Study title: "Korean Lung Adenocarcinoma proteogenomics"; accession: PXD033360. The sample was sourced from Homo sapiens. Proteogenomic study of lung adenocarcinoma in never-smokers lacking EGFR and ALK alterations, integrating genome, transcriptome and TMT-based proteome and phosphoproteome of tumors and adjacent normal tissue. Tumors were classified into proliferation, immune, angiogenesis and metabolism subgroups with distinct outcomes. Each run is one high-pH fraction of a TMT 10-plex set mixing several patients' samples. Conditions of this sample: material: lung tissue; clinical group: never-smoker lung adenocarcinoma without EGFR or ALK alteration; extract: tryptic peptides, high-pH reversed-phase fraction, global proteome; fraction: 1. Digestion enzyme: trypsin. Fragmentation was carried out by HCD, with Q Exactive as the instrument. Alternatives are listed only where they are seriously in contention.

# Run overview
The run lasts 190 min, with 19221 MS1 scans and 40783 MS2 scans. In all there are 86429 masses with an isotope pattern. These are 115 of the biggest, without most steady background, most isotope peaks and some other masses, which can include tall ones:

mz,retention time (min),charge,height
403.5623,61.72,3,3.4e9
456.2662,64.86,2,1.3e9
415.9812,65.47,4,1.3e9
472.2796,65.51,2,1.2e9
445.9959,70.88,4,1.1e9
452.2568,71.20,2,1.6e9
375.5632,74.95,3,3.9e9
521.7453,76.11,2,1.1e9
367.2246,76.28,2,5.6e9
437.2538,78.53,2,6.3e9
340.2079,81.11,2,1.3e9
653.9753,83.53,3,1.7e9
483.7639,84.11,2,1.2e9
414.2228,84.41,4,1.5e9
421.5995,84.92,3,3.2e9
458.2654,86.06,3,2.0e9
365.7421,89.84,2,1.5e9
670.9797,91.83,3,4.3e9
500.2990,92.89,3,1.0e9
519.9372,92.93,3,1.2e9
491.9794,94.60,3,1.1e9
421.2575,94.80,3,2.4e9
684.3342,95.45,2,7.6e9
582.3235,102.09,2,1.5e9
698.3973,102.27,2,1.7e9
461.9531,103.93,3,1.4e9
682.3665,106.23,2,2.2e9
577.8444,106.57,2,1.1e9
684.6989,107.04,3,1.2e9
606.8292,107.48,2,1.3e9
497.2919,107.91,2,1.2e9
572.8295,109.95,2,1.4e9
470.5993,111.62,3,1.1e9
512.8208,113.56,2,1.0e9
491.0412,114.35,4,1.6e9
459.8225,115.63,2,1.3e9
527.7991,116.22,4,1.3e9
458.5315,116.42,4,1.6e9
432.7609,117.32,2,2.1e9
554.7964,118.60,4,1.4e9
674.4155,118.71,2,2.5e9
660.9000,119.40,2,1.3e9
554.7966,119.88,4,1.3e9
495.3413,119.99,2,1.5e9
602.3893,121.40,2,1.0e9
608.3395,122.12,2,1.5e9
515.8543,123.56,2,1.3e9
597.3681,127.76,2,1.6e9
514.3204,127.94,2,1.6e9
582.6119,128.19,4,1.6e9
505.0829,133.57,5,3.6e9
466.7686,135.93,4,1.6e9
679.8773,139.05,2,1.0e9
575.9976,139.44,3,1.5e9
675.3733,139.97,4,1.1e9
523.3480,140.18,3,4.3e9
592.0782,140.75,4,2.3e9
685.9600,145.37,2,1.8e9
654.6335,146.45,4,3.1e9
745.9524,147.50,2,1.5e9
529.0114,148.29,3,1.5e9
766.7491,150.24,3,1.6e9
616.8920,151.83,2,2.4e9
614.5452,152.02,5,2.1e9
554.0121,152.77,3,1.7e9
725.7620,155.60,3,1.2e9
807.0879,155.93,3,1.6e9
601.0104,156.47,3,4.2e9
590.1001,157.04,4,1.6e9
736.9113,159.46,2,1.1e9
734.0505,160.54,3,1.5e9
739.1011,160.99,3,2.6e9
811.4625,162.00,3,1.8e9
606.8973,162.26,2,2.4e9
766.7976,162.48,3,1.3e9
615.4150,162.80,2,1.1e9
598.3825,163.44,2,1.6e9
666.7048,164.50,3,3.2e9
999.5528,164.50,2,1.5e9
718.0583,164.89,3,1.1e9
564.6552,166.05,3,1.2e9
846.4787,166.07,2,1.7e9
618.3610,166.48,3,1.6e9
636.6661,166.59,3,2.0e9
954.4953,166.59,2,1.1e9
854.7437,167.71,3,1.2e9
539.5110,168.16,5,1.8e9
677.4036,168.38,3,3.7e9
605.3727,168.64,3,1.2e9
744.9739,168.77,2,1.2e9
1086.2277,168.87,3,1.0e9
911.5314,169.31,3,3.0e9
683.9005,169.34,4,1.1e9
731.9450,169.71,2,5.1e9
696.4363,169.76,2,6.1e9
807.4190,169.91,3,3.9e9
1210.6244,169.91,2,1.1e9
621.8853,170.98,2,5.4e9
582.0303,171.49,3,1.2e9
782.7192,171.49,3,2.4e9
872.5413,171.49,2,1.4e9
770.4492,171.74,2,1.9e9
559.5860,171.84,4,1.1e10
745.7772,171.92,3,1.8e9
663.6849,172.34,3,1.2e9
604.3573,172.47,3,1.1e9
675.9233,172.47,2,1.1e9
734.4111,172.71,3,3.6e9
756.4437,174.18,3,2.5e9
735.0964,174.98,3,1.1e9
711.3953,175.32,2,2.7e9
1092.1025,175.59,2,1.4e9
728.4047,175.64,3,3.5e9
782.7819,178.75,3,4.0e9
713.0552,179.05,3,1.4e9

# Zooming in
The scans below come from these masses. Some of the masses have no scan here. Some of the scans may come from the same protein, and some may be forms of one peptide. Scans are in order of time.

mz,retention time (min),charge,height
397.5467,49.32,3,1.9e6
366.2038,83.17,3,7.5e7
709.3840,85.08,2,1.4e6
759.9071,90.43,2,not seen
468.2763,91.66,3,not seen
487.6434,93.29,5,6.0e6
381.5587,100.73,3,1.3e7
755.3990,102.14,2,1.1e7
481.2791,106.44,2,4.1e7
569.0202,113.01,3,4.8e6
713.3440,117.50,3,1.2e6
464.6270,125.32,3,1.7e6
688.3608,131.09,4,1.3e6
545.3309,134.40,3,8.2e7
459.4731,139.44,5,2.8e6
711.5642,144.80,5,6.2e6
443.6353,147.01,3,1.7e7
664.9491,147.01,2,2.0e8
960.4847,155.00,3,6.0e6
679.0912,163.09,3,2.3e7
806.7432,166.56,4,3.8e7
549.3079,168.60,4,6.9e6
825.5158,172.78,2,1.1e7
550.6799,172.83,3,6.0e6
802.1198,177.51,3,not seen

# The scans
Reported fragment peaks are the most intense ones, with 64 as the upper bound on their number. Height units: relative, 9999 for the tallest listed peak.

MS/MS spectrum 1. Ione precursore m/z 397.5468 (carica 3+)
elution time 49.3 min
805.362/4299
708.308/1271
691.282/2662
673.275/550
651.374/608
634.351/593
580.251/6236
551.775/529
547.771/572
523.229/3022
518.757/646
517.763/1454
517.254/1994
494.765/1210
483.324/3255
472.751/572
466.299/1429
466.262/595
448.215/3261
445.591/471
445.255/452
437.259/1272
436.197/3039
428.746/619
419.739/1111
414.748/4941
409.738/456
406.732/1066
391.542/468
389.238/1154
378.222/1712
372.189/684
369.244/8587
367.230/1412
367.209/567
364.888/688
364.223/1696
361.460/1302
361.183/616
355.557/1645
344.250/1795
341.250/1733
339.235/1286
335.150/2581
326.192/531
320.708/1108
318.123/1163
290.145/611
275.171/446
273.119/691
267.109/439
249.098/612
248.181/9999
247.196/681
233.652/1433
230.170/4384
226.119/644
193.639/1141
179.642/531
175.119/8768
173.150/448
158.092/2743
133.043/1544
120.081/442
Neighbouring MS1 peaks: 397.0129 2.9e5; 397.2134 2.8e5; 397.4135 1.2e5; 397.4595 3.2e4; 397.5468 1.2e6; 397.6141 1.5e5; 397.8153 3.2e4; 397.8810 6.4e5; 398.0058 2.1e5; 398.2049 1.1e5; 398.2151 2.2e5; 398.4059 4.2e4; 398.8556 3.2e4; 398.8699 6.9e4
Peptide candidates:
  [TMT6plex]-RPQGSTC[Carbamidomethyl]R - 0.99
From: Complement C2 (C2, P06681)
What each peak is:
immonium C(cam)	133.04
y1-17	158.09
y1	175.12
b1^2+	193.64
PQ internal	226.12
whole tag	230.17
b2-17^2+	233.65
QGS internal	273.12
y2-17	318.12
b4-17^2+	326.19
y2	335.15
b5^2+	378.22
precursor-18^3+	391.54
b6-18^2+	419.74
b6^2+	428.75
y3	436.20
b2-17	466.30
b2	483.32
y4	523.23
y5	580.25
b4-17	651.37
y6-17	691.28
y6	708.31
y7	805.36

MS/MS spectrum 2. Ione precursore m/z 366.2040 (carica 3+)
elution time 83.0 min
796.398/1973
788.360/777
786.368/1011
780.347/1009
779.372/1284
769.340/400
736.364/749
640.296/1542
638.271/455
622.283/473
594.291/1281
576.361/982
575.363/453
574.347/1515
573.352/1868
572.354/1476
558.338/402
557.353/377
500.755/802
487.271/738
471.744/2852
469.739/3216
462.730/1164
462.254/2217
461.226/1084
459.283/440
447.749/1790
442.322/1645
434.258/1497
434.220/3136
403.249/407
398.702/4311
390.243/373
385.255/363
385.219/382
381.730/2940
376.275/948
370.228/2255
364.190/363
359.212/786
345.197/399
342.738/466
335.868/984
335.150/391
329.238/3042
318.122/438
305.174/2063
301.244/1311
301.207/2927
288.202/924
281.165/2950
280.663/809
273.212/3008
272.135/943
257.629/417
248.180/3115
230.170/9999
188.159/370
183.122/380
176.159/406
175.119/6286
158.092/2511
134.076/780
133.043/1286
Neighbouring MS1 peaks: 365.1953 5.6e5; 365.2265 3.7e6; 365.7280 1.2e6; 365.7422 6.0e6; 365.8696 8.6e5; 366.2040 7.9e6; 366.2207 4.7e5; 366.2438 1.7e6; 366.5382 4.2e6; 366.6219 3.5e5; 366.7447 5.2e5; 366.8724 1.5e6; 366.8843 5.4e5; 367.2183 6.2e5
Peptide candidates: no confident match

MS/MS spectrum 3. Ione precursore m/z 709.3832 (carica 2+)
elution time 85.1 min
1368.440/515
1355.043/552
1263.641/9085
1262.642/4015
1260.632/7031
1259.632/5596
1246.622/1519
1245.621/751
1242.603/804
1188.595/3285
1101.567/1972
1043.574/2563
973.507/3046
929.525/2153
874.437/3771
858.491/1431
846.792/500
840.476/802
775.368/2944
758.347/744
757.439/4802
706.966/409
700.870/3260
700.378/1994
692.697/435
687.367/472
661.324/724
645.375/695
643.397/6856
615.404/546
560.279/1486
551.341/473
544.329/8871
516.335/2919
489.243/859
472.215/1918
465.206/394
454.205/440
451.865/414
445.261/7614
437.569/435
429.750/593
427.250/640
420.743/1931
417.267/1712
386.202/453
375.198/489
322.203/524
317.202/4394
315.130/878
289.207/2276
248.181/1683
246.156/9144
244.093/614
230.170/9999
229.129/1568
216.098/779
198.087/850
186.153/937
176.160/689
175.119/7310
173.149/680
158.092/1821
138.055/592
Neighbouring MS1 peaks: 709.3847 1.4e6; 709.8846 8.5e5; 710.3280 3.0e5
Peptide candidates:
  [TMT6plex]-SQVVNTANEAR - 0.99
From: Inter-alpha-trypsin inhibitor heavy chain H1 (ITIH1, P19827)
What each peak is:
y1-17	158.09
y1	175.12
NT-18 internal	198.09
NT internal	216.10
y2-17	229.13
whole tag	230.17
NE internal	244.09
y2	246.16
a1	289.21
ANE internal	315.13
b1	317.20
y3	375.20
VNTA internal	386.20
a2	417.27
b2-18	427.25
b2	445.26
y4-17	472.22
y4	489.24
a3	516.34
b3	544.33
y5	560.28
a4	615.40
b4	643.40
y6	661.32
precursor-18^2+	700.38
precursor-17^2+	700.87
b5	757.44
y7-17	758.35
y7	775.37
b6-18	840.48
b6	858.49
y8	874.44
b7	929.53
y9	973.51
b8	1043.57
y10	1101.57

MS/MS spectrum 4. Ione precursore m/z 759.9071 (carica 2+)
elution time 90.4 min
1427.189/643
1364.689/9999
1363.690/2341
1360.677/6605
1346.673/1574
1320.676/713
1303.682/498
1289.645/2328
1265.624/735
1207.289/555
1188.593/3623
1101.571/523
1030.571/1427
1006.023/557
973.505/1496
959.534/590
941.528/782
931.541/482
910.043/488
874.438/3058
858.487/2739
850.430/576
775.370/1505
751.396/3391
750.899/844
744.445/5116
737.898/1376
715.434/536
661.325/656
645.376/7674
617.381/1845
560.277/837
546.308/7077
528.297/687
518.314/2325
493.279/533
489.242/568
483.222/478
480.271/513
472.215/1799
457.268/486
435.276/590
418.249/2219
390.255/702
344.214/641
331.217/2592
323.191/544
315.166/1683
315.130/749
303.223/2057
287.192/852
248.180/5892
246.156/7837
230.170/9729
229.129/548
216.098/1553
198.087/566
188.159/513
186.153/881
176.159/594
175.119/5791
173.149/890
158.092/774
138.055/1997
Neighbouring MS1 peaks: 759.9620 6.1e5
Relative to scan 3, the neutral mass is about 101.05 Da heavier. The peaks in common include that scan's y2, y4, y5, y6, y7, y8, y9 and y10. Moved by the same mass: scan 3's b1 to 418.25 (b2 here), b2 to 546.31 (b3 here), b3 to 645.38 (b4 here), b4 to 744.45 (b5 here), b5 to 858.49 (b6 here).
Peptide candidates:
  [TMT6plex]-TSQVVNTANEAR - 0.99
From: Inter-alpha-trypsin inhibitor heavy chain H1 (ITIH1, P19827)
What each peak is:
y1-17	158.09
y1	175.12
SQ-18 internal	198.09
SQ internal	216.10
y2-17	229.13
whole tag	230.17
y2	246.16
a1	303.22
ANE internal	315.13
SQV internal	315.17
b1	331.22
a2	390.26
b2	418.25
y4-17	472.22
y4	489.24
a3	518.31
b3-18	528.30
b3	546.31
y5	560.28
a4	617.38
b4	645.38
y6	661.33
b5	744.45
precursor-18^2+	750.90
precursor-17^2+	751.40
y7	775.37
b6	858.49
y8	874.44
a7	931.54
b7-18	941.53
b7	959.53
y9	973.51
b8	1030.57
y10	1101.57
y11	1188.59

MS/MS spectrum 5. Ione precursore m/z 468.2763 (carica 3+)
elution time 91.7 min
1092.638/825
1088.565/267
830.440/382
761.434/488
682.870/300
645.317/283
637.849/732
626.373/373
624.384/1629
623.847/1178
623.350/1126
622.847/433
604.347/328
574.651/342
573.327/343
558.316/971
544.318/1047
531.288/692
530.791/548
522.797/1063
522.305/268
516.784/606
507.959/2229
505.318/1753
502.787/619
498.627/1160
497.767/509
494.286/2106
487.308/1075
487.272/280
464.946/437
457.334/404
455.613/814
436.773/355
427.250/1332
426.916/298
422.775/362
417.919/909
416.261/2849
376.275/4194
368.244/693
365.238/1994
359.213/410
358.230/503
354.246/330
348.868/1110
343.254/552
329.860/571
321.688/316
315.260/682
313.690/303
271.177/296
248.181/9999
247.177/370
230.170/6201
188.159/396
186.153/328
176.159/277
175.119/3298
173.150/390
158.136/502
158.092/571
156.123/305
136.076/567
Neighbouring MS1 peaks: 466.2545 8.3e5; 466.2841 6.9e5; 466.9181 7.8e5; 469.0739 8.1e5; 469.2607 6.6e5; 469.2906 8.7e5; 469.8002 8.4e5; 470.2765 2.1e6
Peptide candidates:
  [TMT6plex]-LLDTLSDQIR - 0.30
From: Inactive heparanase-2 (HPSE2, Q8WWQ2), if the peptide is right
What each peak is:
y1-17	158.09
y1	175.12
whole tag	230.17
y2-17	271.18
a1	315.26
b1	343.25
y3	416.26
y9^2+	530.79
y4	531.29

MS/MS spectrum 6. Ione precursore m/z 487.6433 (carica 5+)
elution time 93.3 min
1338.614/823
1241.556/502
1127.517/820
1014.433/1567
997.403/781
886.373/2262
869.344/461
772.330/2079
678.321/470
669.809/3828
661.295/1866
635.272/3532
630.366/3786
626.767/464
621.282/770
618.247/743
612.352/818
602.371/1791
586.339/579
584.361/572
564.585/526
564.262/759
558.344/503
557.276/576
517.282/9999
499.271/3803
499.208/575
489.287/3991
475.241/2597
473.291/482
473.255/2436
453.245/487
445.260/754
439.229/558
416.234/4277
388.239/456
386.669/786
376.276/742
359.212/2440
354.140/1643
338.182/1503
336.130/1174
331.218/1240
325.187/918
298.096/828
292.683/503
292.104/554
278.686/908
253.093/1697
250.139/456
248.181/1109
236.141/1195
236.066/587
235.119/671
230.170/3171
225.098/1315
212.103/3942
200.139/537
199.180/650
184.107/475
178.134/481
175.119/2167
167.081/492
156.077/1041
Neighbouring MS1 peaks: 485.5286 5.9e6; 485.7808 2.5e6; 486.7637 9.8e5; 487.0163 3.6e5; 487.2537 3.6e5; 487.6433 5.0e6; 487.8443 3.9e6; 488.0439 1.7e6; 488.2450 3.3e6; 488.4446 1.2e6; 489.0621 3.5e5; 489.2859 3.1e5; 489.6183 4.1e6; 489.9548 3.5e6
Peptide candidates:
  [TMT6plex]-EGTLITDHPNIQNHC[Carbamidomethyl]HYR - 0.99
From: Disintegrin and metalloproteinase domain-containing protein 9 (ADAM9, Q13443)
What each peak is:
y1	175.12
PN-28 internal	184.11
PN internal	212.10
DH-28 internal	225.10
whole tag	230.17
HP internal	235.12
DH internal	253.09
HC[Carbamidomethyl] internal	298.10
PNI internal	325.19
a1	331.22
TDH-18 internal	336.13
y2	338.18
TDH internal	354.14
b1	359.21
y5^2+	386.67
a2	388.24
b2	416.23
PNIQ internal	453.25
y3	475.24
a3	489.29
y7-17^2+	499.21
b3-18	499.27
b3	517.28
y8^2+	564.26
y13^3+	564.59
a4	602.37
b4-18	612.35
y4-17	618.25
y9^2+	621.28
b4	630.37
y4	635.27
y10-17^2+	661.30
y10^2+	669.81
y5	772.33
y6-17	869.34
y6	886.37
y7-17	997.40
y7	1014.43
y8	1127.52
y9	1241.56
y10	1338.61

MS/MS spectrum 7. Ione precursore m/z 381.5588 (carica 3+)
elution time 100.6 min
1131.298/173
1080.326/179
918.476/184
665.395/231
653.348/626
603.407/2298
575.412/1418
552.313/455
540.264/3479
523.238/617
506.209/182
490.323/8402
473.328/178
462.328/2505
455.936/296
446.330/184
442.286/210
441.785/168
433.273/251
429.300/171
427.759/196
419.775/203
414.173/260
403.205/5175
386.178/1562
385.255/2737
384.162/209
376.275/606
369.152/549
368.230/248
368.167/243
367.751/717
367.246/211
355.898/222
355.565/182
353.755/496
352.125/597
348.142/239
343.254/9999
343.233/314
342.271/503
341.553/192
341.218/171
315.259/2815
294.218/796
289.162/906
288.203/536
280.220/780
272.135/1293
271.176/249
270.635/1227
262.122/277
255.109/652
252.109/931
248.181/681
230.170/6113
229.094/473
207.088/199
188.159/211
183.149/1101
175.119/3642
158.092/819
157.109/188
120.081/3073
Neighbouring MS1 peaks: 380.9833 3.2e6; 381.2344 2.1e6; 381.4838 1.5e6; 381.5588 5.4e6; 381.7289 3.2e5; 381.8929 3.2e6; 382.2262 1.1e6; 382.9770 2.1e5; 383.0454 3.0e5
Peptide candidates:
  [TMT6plex]-LFLHNNR - 0.99
From: Peroxidasin homolog (PXDN, Q92626)
What each peak is:
immonium F	120.08
y1-18	157.11
y1-17	158.09
y1	175.12
NN internal	229.09
whole tag	230.17
HN internal	252.11
y4-17^2+	262.12
y4^2+	270.64
y2-17	272.14
y2	289.16
a1	315.26
b1	343.25
y3-17	386.18
y3	403.21
b5^2+	427.76
a2	462.33
b2	490.32
y4-17	523.24
y4	540.26
a3	575.41
b3	603.41
y5	653.35

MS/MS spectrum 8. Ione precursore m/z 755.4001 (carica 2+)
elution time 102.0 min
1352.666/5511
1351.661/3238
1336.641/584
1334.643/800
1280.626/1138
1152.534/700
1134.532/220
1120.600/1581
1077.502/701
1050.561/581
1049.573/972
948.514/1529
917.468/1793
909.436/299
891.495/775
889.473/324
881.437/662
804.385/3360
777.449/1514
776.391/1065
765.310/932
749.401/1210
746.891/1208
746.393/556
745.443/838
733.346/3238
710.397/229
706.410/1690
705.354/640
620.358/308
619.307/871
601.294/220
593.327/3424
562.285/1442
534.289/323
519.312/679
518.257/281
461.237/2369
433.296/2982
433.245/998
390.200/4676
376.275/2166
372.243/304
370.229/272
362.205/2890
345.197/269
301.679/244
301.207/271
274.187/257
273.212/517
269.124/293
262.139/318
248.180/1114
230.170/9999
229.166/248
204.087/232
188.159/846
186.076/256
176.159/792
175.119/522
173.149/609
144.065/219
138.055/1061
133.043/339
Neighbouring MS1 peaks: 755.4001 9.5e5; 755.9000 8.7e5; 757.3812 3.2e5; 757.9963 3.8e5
Peptide candidates:
  [TMT6plex]-C[Carbamidomethyl]ATGNALC[Carbamidomethyl]GK[TMT6plex] - 0.99
From: Disintegrin and metalloproteinase domain-containing protein 9 (ADAM9, Q13443)
What each peak is:
immonium C(cam)	133.04
whole tag	230.17
a1	362.21
y1	376.28
b1	390.20
a2	433.25
y2	433.30
b2	461.24
a3	534.29
b3	562.29
y3	593.33
b4-18	601.29
b4	619.31
a5	705.35
y4	706.41
b5	733.35
precursor-18^2+	746.39
precursor-17^2+	746.89
a6	776.39
y5	777.45
b6	804.39
a7	889.47
y6	891.50
b7	917.47
y7	948.51
b8	1077.50
y9	1120.60
b9	1134.53

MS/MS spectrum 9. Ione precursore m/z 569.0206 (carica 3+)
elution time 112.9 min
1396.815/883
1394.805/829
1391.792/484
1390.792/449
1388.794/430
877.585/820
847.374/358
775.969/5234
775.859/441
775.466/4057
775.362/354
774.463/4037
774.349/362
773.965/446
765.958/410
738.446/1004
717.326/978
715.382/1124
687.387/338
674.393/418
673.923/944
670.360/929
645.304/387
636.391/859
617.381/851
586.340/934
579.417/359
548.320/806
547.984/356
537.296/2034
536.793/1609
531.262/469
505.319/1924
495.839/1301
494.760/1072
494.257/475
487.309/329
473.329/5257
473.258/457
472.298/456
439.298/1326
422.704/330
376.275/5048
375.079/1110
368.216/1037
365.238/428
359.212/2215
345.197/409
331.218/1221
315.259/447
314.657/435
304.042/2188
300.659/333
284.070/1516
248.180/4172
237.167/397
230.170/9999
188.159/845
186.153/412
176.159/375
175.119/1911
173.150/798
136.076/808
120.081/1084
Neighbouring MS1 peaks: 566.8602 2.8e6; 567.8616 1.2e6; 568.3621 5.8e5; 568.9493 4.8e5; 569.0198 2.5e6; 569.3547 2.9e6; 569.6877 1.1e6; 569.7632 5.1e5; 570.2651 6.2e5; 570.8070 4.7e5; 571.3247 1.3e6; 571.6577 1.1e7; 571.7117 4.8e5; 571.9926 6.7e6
Peptide candidates:
  [TMT6plex]-ELNELGSK[TMT6plex]K[TMT6plex] - 0.99
From: Complement C2 (C2, P06681)
What each peak is:
whole tag	230.17
a1	331.22
b1	359.21
y1	376.28
y4^2+	439.30
b2	472.30
y5^2+	495.84
b3	586.34
y7^2+	617.38
y8^2+	673.92
a4	687.39
b4	715.38
y4	877.59

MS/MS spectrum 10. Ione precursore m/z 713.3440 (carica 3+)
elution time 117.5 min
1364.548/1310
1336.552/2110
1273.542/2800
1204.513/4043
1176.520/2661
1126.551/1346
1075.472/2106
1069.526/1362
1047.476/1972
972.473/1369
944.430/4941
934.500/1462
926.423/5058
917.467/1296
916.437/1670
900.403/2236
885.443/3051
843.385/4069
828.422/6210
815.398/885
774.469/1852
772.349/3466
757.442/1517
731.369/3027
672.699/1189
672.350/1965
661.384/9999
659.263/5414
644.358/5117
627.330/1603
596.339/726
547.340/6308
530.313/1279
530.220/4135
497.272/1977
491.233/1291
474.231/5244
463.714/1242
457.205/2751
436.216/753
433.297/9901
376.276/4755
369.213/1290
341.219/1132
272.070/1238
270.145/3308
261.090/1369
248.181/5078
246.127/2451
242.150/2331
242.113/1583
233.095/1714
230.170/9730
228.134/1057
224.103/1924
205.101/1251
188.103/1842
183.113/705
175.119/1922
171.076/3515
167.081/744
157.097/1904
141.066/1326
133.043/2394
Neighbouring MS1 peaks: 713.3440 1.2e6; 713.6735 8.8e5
Peptide candidates:
  EREDEIATMEC[Carbamidomethyl]INNGK[TMT6plex] - 0.90
From: 4-trimethylaminobutyraldehyde dehydrogenase (ALDH9A1, P49189)
What each peak is:
immonium C(cam)	133.04
TM-28 internal	205.10
IN internal	228.13
whole tag	230.17
TM internal	233.10
ME internal	261.09
y1	376.28
y2	433.30
b8-18^2+	463.71
b4	530.22
y3-17	530.31
y3	547.34
y4-17	644.36
b5	659.26
y4	661.38
y11-18^2+	731.37
y5-17	757.44
b6	772.35
y5	774.47
b7	843.39
a8	916.44
y6-17	917.47
b8-18	926.42
y6	934.50
b8	944.43
a9	1047.48
b9	1075.47
a10	1176.52
b10	1204.51
a11	1336.55
b11	1364.55

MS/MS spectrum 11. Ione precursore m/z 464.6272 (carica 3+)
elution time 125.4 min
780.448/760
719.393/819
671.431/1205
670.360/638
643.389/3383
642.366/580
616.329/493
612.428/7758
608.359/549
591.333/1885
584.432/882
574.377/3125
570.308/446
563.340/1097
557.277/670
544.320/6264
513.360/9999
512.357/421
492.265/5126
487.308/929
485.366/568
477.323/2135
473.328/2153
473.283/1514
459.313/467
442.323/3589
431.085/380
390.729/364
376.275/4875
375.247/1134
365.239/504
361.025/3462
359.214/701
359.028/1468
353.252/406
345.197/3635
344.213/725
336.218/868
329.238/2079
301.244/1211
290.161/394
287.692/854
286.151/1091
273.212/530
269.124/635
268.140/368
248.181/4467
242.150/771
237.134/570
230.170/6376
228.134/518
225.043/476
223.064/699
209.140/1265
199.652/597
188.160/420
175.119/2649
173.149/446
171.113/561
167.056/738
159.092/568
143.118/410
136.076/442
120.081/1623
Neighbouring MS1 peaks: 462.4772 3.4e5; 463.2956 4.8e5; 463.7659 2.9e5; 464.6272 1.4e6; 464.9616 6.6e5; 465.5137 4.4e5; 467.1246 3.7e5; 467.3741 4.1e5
Peptide candidates:
  [TMT6plex]-VLAVHVAGLQR - 0.99
From: Inactive heparanase-2 (HPSE2, Q8WWQ2)
What each peak is:
y1	175.12
VAG internal	228.13
whole tag	230.17
AGL internal	242.15
y2-17	286.15
a1	301.24
b1	329.24
b5^2+	375.25
y7^2+	390.73
b2	442.32
y4	473.28
a3	485.37
b3	513.36
y5	544.32
a4	584.43
b4	612.43
y6	643.39
y7	780.45

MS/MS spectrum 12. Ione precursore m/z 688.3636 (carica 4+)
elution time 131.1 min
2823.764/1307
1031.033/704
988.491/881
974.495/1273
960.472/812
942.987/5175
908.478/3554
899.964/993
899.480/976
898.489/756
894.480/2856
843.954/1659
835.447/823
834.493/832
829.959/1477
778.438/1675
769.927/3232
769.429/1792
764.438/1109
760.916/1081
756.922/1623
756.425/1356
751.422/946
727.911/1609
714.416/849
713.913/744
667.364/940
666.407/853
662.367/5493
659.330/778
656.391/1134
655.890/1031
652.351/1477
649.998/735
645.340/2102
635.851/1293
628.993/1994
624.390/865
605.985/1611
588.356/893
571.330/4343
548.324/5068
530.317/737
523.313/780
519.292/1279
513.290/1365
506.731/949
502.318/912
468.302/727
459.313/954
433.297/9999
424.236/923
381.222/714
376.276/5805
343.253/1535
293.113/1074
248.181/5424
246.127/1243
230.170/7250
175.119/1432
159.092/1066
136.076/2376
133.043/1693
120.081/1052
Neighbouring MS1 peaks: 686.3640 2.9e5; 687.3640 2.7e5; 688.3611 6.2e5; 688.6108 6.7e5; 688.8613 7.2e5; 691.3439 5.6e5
Peptide candidates:
  [TMT6plex]-IIREREDEIATMEC[Carbamidomethyl]INN[Deamidated]GK[TMT6plex] - 0.98
From: 4-trimethylaminobutyraldehyde dehydrogenase (ALDH9A1, P49189)
What each peak is:
immonium C(cam)	133.04
whole tag	230.17
b1	343.25
y1	376.28
b7^3+	381.22
b8^3+	424.24
y2	433.30
b11^3+	519.29
y3	548.32
b7^2+	571.33
b13^3+	605.99
b8^2+	635.85
y4-17	645.34
b14^3+	659.33
y4	662.37
b10^2+	727.91
b11-18^2+	769.43
b11-17^2+	769.93
b11^2+	778.44
b12-17^2+	835.45
b12^2+	843.95
b13-17^2+	899.96
b13^2+	908.48
b14^2+	988.49

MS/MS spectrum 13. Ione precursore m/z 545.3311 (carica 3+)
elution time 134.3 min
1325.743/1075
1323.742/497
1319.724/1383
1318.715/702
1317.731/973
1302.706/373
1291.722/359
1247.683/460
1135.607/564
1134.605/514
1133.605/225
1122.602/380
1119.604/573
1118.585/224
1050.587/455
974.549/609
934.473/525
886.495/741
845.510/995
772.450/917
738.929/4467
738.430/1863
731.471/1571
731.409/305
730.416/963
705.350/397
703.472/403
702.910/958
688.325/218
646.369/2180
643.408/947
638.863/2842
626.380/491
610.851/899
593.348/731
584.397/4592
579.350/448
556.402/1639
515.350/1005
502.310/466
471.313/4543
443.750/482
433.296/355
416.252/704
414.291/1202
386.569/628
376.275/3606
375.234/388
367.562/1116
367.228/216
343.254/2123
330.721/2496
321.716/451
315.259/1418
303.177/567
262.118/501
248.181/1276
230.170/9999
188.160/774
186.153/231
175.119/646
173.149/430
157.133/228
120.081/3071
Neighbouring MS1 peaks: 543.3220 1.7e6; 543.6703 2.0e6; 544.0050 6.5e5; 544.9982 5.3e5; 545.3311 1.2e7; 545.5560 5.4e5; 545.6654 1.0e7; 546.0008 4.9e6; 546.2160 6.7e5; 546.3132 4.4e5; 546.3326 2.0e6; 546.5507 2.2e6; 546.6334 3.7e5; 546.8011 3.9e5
Peptide candidates:
  [TMT6plex]-LAGLFNEQRK[TMT6plex] - 0.99
From: Hypoxia up-regulated protein 1 (HYOU1, Q9Y4L1)
What each peak is:
immonium F	120.08
whole tag	230.17
FN internal	262.12
a1	315.26
y3^2+	330.72
b1	343.25
y1	376.28
b2	414.29
y5-17^2+	443.75
b3	471.31
y2-17	515.35
a4	556.40
b4	584.40
y8^2+	610.85
y3-17	643.41
y9^2+	646.37
a5	703.47
b5	731.47
y4-17	772.45
b6	845.51
y5-17	886.50
b7	974.55
y6	1050.59
y9	1291.72

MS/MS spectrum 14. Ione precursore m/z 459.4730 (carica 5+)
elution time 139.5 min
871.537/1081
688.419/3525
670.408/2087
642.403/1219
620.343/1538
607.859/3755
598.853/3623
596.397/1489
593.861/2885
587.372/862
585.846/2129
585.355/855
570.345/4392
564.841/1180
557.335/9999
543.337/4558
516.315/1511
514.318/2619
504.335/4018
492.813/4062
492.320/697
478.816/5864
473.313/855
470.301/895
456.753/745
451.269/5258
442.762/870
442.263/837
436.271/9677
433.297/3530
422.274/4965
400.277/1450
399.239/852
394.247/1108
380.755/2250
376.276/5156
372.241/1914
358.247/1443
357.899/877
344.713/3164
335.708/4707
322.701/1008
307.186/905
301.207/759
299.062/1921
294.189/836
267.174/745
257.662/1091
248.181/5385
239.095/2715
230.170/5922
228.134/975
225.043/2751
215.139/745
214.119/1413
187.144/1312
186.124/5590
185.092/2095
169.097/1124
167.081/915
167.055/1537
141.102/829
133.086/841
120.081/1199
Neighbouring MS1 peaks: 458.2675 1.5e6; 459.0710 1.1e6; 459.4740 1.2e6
Peptide candidates:
  [TMT6plex]-FRPLQLETINVTM[Oxidation]AGK[TMT6plex] as its M+1 isotope - 0.85
From: ATP-dependent DNA helicase Q1 (RECQL, P46063)
What each peak is:
immonium F	120.08
whole tag	230.17
b2^2+	267.17
b3-17^2+	307.19
b4^2+	372.24
y1	376.28
y2	433.30
b5^2+	436.27
b6^2+	492.81
y3	504.34
b2-17	516.32
b7^2+	557.34
y4-64	587.37
b8-18^2+	598.85
b8^2+	607.86
y5-64	688.42
b5	871.54

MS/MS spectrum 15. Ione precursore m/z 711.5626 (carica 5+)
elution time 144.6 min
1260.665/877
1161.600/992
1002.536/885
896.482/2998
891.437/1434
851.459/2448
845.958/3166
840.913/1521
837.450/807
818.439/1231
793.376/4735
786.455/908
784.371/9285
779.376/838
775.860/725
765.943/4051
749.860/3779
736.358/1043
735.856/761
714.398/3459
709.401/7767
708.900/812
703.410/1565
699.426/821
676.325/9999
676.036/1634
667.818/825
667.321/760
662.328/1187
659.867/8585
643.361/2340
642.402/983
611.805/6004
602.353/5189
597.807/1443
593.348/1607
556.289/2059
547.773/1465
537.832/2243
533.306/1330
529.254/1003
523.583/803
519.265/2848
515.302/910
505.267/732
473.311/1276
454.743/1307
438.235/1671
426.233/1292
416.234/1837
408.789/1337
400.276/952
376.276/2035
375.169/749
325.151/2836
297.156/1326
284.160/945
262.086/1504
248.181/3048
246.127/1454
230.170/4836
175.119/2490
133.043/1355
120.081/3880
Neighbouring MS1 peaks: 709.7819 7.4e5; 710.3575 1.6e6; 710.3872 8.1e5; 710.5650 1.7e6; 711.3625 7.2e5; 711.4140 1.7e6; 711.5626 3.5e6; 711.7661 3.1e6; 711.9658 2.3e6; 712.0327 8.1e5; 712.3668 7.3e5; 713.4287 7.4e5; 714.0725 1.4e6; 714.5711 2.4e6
Peptide candidates:
  [TMT6plex]-ADVQAHGEGQEFSITC[Carbamidomethyl]LVDEEEM[Oxidation]K[TMT6plex]K[TMT6plex] - 0.99
From: Inter-alpha-trypsin inhibitor heavy chain H1 (ITIH1, P19827)
What each peak is:
immonium F	120.08
immonium C(cam)	133.04
whole tag	230.17
TC[Carbamidomethyl] internal	262.09
ITC[Carbamidomethyl] internal	375.17
y1	376.28
b2	416.23
b6^2+	426.23
b7^2+	454.74
b3	515.30
b8^2+	519.27
b9^2+	547.77
b10^2+	611.81
b4	643.36
b11-18^2+	667.32
b11-17^2+	667.82
b11^2+	676.33
b5	714.40
b12^2+	749.86
b13-18^2+	784.37
b13^2+	793.38
b14-18^2+	840.91
b6	851.46
Probably mixed in: [TMT6plex]-LEGLGSSEADQDGLASTVR (3+), giving y1 175.12, y5 533.31, b4 642.40, b5 699.43, y7 703.41, b6 786.46, y8 818.44, b8 1002.54

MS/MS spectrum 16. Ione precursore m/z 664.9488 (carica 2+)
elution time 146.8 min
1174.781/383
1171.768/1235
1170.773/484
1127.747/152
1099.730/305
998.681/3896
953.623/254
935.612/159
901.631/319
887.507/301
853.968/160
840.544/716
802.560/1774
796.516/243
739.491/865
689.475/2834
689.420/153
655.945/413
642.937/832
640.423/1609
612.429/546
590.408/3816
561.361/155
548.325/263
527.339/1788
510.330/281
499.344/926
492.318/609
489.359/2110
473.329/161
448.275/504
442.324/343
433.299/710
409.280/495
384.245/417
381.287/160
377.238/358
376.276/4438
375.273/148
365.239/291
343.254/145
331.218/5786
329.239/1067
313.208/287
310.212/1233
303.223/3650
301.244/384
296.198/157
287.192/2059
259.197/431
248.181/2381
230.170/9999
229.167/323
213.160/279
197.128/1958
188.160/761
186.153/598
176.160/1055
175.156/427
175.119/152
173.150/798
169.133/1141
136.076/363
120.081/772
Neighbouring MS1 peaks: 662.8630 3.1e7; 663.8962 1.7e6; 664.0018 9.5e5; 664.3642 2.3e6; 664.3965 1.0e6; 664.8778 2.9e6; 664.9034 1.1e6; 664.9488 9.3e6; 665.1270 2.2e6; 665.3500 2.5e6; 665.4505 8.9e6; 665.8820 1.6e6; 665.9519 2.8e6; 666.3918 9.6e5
Peptide candidates:
  [TMT6plex]-TPVIVTLK[TMT6plex] - 0.99
From: Hypoxia up-regulated protein 1 (HYOU1, Q9Y4L1)
What each peak is:
PV-28 internal	169.13
PV internal	197.13
VI internal	213.16
whole tag	230.17
a1	303.22
PVI internal	310.21
b1	331.22
y1	376.28
PVIV internal	409.28
y2	489.36
a3	499.34
PVIVT internal	510.33
b3	527.34
y3	590.41
a4	612.43
b4	640.42
precursor-18^2+	655.95
y4	689.48
b5	739.49
y5	802.56
b6	840.54
y6	901.63
b7-18	935.61
b7	953.62
y7	998.68

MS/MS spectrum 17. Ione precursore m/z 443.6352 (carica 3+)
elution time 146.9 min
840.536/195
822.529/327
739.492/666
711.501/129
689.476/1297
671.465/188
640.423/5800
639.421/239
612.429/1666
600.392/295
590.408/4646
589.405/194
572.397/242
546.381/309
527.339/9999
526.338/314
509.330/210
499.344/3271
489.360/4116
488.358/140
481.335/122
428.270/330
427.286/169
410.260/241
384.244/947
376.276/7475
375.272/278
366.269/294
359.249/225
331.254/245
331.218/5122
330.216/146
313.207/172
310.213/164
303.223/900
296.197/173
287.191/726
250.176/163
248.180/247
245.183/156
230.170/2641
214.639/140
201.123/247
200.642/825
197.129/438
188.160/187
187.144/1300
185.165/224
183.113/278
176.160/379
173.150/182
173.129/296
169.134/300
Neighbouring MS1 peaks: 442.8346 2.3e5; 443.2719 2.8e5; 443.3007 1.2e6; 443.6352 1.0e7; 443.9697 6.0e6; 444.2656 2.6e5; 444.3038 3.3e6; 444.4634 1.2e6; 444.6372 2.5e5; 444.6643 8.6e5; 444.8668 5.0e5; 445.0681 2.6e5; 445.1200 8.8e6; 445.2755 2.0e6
Same neutral mass as scan 16, at another charge and at about the same time. The peaks in common include that scan's b3, b4, b5, b6, y1, y2, y3 and y4.
Peptide candidates:
  [TMT6plex]-TPVIVTLK[TMT6plex] - 0.99
From: Hypoxia up-regulated protein 1 (HYOU1, Q9Y4L1)
What each peak is:
PV-28 internal	169.13
VT-28 internal	173.13
VT-18 internal	183.11
PV internal	197.13
VT internal	201.12
whole tag	230.17
y2^2+	245.18
y3-17^2+	287.19
a1	303.22
PVI internal	310.21
b1	331.22
y1-17	359.25
y1	376.28
b2-18	410.26
b2	428.27
y2	489.36
a3	499.34
b3-18	509.33
b3	527.34
y3-18	572.40
y3	590.41
a4	612.43
b4	640.42
y4-18	671.47
y4	689.48
a5	711.50
b5	739.49
b6-18	822.53
b6	840.54

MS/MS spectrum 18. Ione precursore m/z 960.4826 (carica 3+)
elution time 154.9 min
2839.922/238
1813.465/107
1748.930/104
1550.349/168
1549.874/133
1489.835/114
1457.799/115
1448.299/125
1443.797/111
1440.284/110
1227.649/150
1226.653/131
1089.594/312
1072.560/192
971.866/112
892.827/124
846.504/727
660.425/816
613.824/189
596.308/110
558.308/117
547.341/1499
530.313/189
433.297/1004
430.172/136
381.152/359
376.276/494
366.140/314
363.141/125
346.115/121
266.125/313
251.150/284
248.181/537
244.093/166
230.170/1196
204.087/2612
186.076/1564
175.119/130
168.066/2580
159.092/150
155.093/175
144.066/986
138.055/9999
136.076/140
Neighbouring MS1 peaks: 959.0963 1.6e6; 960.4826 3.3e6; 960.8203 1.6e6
Peptide candidates: none found

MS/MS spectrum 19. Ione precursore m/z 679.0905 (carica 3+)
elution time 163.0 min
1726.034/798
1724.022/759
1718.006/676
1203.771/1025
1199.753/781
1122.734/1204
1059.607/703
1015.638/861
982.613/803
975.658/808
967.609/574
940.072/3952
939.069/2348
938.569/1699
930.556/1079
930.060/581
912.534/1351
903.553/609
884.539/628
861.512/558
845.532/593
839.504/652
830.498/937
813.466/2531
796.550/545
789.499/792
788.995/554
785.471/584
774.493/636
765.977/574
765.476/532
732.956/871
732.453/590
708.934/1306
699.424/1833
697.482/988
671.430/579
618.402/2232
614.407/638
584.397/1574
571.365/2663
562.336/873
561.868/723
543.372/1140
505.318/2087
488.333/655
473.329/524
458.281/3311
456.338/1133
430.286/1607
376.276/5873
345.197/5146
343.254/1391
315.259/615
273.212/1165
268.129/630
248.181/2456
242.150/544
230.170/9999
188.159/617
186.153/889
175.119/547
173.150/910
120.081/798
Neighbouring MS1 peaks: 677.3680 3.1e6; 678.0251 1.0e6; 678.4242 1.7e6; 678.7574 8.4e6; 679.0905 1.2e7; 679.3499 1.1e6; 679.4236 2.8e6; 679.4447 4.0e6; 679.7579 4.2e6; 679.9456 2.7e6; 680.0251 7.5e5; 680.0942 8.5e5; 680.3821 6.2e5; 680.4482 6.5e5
Peptide candidates:
  [TMT6plex]-DILQNVFK[TMT6plex]LEK[TMT6plex] as its M+1 isotope - 0.99
From: ATP-dependent DNA helicase Q1 (RECQL, P46063)
What each peak is:
immonium F	120.08
whole tag	230.17
LQ internal	242.15
b1	345.20
y1	376.28
a2	430.29
b2	458.28
y4^2+	488.33
y2	505.32
a3	543.37
y5^2+	561.87
b3	571.37
y3	618.40
a4	671.43
b4	699.42
b8^2+	708.93
y8^2+	732.45
y8^2+ M+1	732.96
b9^2+	765.48
b9^2+ M+1	765.98
a5	785.47
y9^2+	789.00
y9^2+ M+1	789.50
b5	813.47
y10^2+	845.53
a6	884.54
b6	912.53
y4	975.66
b7	1059.61
y5	1122.73

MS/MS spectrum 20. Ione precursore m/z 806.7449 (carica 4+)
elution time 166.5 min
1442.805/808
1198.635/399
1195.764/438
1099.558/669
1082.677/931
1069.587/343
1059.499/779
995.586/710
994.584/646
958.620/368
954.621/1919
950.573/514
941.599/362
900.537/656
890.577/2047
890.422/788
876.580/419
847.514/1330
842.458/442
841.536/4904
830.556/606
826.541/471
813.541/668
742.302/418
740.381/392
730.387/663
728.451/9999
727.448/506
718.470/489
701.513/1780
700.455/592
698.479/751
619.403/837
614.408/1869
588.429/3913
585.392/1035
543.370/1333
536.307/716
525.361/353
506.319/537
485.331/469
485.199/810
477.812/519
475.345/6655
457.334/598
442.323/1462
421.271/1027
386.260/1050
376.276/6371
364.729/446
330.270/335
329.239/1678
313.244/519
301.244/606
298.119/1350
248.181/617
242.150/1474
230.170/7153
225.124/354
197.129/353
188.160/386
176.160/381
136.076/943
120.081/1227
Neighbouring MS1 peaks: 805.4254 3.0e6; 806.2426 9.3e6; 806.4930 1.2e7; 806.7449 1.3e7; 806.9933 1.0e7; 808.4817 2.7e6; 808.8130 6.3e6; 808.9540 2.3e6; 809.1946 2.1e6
Peptide candidates:
  [TMT6plex]-VITANILQLQVK[TMT6plex]PSANDQELLVK[TMT6plex] as its M+2 isotope - 0.99
From: BPI fold-containing family B member 1 (BPIFB1, Q8TDL5)
What each peak is:
whole tag	230.17
LQ internal	242.15
a1	301.24
b1	329.24
y1	376.28
b2	442.32
y2-18	457.33
y2	475.35
PSAND internal	485.20
b3-18	525.36
b3	543.37
QVK[TMT6plex] internal	585.39
y3	588.43
b4	614.41
LQVK[TMT6plex] internal	698.48
a5	700.46
y4	701.51
b5	728.45
a6	813.54
y5	830.56
b6	841.54
b12^2+	890.58
y12^2+	900.54
b7	954.62
y6	958.62
b8	1082.68
b9	1195.76
y11	1442.81

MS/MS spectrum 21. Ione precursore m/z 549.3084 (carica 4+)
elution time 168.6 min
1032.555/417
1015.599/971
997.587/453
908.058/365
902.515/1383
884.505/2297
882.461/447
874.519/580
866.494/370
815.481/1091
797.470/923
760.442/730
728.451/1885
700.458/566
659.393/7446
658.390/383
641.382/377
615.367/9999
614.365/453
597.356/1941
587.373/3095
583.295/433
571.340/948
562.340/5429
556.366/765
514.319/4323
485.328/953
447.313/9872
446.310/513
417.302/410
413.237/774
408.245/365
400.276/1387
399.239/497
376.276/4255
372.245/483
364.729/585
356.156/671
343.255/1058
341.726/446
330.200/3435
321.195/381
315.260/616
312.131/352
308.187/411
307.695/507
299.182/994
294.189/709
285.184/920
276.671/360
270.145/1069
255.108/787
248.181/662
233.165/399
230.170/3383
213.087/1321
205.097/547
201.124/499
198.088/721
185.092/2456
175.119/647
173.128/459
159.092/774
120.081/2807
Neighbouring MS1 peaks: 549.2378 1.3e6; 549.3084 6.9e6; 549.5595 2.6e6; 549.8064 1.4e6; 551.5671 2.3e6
Peptide candidates:
  [TMT6plex]-LGNTISSLFGGGTTPDAK[TMT6plex] - 0.99
From: Hypoxia up-regulated protein 1 (HYOU1, Q9Y4L1)
What each peak is:
immonium F	120.08
IS-28 internal	173.13
PD-28 internal	185.09
IS internal	201.12
FG internal	205.10
PD internal	213.09
whole tag	230.17
a1	315.26
y4-18^2+	321.20
y4^2+	330.20
b1	343.26
y1	376.28
b2	400.28
y2	447.31
b3	514.32
y3	562.34
a4	587.37
b4-18	597.36
b4	615.37
y4-18	641.38
y4	659.39
a5	700.46
b5	728.45
y5	760.44
b6-18	797.47
b6	815.48
a7	874.52
b7-18	884.51
b7	902.52
b8-18	997.59
b8	1015.60
y9	1032.56

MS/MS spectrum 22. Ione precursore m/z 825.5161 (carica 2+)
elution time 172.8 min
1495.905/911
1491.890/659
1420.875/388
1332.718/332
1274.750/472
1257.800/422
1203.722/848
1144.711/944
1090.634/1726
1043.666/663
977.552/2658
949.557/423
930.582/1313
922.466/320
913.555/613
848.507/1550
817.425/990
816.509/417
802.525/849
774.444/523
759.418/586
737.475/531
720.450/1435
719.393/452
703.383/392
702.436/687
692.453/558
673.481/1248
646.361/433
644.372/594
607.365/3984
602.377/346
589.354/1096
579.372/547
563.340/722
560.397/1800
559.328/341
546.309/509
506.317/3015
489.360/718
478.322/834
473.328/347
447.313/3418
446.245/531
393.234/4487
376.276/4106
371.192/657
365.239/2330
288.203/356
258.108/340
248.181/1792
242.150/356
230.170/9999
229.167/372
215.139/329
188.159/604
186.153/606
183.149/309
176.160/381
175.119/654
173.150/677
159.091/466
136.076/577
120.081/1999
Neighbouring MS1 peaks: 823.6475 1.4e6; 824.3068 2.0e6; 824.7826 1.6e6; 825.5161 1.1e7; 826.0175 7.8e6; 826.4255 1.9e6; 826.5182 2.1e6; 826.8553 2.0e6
Peptide candidates:
  [TMT6plex]-YLTIQELLAK[TMT6plex] - 0.99
From: Inter-alpha-trypsin inhibitor heavy chain H1 (ITIH1, P19827)
What each peak is:
immonium Y	136.08
LT internal	215.14
whole tag	230.17
IQ internal	242.15
QE internal	258.11
a1	365.24
IQE internal	371.19
y1	376.28
b1	393.23
y2	447.31
a2	478.32
b2	506.32
y3	560.40
a3	579.37
b3-18	589.35
b3	607.37
y4	673.48
a4	692.45
b4-18	702.44
b4	720.45
y5	802.53
precursor-18^2+	816.51
b5	848.51
y6-17	913.56
y6	930.58
a6	949.56
b6	977.55
y7	1043.67
b7	1090.63
y8	1144.71
b8	1203.72
y9	1257.80
b9	1274.75

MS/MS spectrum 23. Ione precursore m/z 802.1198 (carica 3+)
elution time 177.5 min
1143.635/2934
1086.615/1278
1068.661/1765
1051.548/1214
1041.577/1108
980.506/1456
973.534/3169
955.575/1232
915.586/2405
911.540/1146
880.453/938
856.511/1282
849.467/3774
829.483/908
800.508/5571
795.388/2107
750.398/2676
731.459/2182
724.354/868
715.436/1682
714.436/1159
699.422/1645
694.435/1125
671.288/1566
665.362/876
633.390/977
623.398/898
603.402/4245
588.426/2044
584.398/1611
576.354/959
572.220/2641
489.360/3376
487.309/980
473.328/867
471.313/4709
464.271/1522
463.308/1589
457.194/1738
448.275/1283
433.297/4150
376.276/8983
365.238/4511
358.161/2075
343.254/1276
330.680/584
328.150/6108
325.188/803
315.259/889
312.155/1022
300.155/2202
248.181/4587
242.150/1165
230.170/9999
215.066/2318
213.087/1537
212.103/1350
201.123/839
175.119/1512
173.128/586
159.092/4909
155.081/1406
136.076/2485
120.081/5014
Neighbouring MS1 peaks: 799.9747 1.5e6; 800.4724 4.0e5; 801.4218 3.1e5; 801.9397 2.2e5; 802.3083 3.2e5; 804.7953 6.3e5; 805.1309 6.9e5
Peptide candidates:
  [TMT6plex]-IQLMNSGIGWFQPDVLK[TMT6plex] - 0.99
From: BPI fold-containing family B member 1 (BPIFB1, Q8TDL5)
What each peak is:
immonium F	120.08
immonium W	159.09
whole tag	230.17
PDV internal	312.16
a1	315.26
b1	343.25
y1	376.28
b2	471.31
y2	489.36
b3	584.40
y3	588.43
b4	715.44
y5	800.51
b5	829.48
y6-17	911.54
b7	973.53
b8	1086.62
b9	1143.64

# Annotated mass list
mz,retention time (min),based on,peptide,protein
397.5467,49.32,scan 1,[TMT6plex]-RPQGSTC[Carbamidomethyl]R,C2
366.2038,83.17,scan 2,unassigned,-
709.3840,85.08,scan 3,[TMT6plex]-SQVVNTANEAR,ITIH1
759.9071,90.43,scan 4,[TMT6plex]-TSQVVNTANEAR,ITIH1
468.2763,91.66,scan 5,[TMT6plex]-LLDTLSDQIR (only a guess),"HPSE2, if the peptide is right"
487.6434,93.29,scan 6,[TMT6plex]-EGTLITDHPNIQNHC[Carbamidomethyl]HYR,ADAM9
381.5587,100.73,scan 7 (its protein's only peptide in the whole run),[TMT6plex]-LFLHNNR,PXDN (rests on one peptide)
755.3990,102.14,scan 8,[TMT6plex]-C[Carbamidomethyl]ATGNALC[Carbamidomethyl]GK[TMT6plex],ADAM9
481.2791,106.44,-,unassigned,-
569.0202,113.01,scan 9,[TMT6plex]-ELNELGSK[TMT6plex]K[TMT6plex],C2
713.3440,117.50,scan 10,EREDEIATMEC[Carbamidomethyl]INNGK[TMT6plex],ALDH9A1
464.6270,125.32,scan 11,[TMT6plex]-VLAVHVAGLQR,HPSE2
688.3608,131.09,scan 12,[TMT6plex]-IIREREDEIATMEC[Carbamidomethyl]INN[Deamidated]GK[TMT6plex],ALDH9A1
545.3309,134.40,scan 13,[TMT6plex]-LAGLFNEQRK[TMT6plex],HYOU1
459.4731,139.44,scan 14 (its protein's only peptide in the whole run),[TMT6plex]-FRPLQLETINVTM[Oxidation]AGK[TMT6plex] as its M+1 isotope,RECQL (rests on one peptide)
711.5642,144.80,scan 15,[TMT6plex]-ADVQAHGEGQEFSITC[Carbamidomethyl]LVDEEEM[Oxidation]K[TMT6plex]K[TMT6plex],ITIH1
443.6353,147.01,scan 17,[TMT6plex]-TPVIVTLK[TMT6plex],HYOU1
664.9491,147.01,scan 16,[TMT6plex]-TPVIVTLK[TMT6plex],HYOU1
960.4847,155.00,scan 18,unassigned,-
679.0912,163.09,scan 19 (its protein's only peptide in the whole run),[TMT6plex]-DILQNVFK[TMT6plex]LEK[TMT6plex] as its M+1 isotope,RECQL (rests on one peptide)
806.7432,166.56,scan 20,[TMT6plex]-VITANILQLQVK[TMT6plex]PSANDQELLVK[TMT6plex] as its M+2 isotope,BPIFB1
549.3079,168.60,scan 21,[TMT6plex]-LGNTISSLFGGGTTPDAK[TMT6plex],HYOU1
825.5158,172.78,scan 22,[TMT6plex]-YLTIQELLAK[TMT6plex],ITIH1
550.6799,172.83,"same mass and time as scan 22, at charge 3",[TMT6plex]-YLTIQELLAK[TMT6plex],ITIH1
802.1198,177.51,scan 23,[TMT6plex]-IQLMNSGIGWFQPDVLK[TMT6plex],BPIFB1

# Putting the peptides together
- Scans 1 and 9: 2 peptides of Complement C2 (C2, P06681). These scans cover residues 422-430 and 594-601 of its 752 residues.
- Scans 3, 4, 15 and 22: 4 peptides of Inter-alpha-trypsin inhibitor heavy chain H1 (ITIH1, P19827). These scans cover residues 72-83, 525-549 and 568-577 of its 911 residues.
- Scans 6 and 8: 2 peptides of Disintegrin and metalloproteinase domain-containing protein 9 (ADAM9, Q13443). These scans cover residues 100-117 and 563-572 of its 819 residues.
- Scans 10 and 12: 2 peptides of 4-trimethylaminobutyraldehyde dehydrogenase (ALDH9A1, P49189). These scans cover residues 83-101 of its 494 residues.
- Scans 13, 16, 17 and 21: 3 peptides of Hypoxia up-regulated protein 1 (HYOU1, Q9Y4L1). These scans cover residues 68-75, 283-292 and 577-594 of its 999 residues.
- Scans 14 and 19: 2 peptides of ATP-dependent DNA helicase Q1 (RECQL, P46063). These scans cover residues 81-107 of its 649 residues.
- Scans 20 and 23: 2 peptides of BPI fold-containing family B member 1 (BPIFB1, Q8TDL5). These scans cover residues 89-111 and 407-423 of its 484 residues.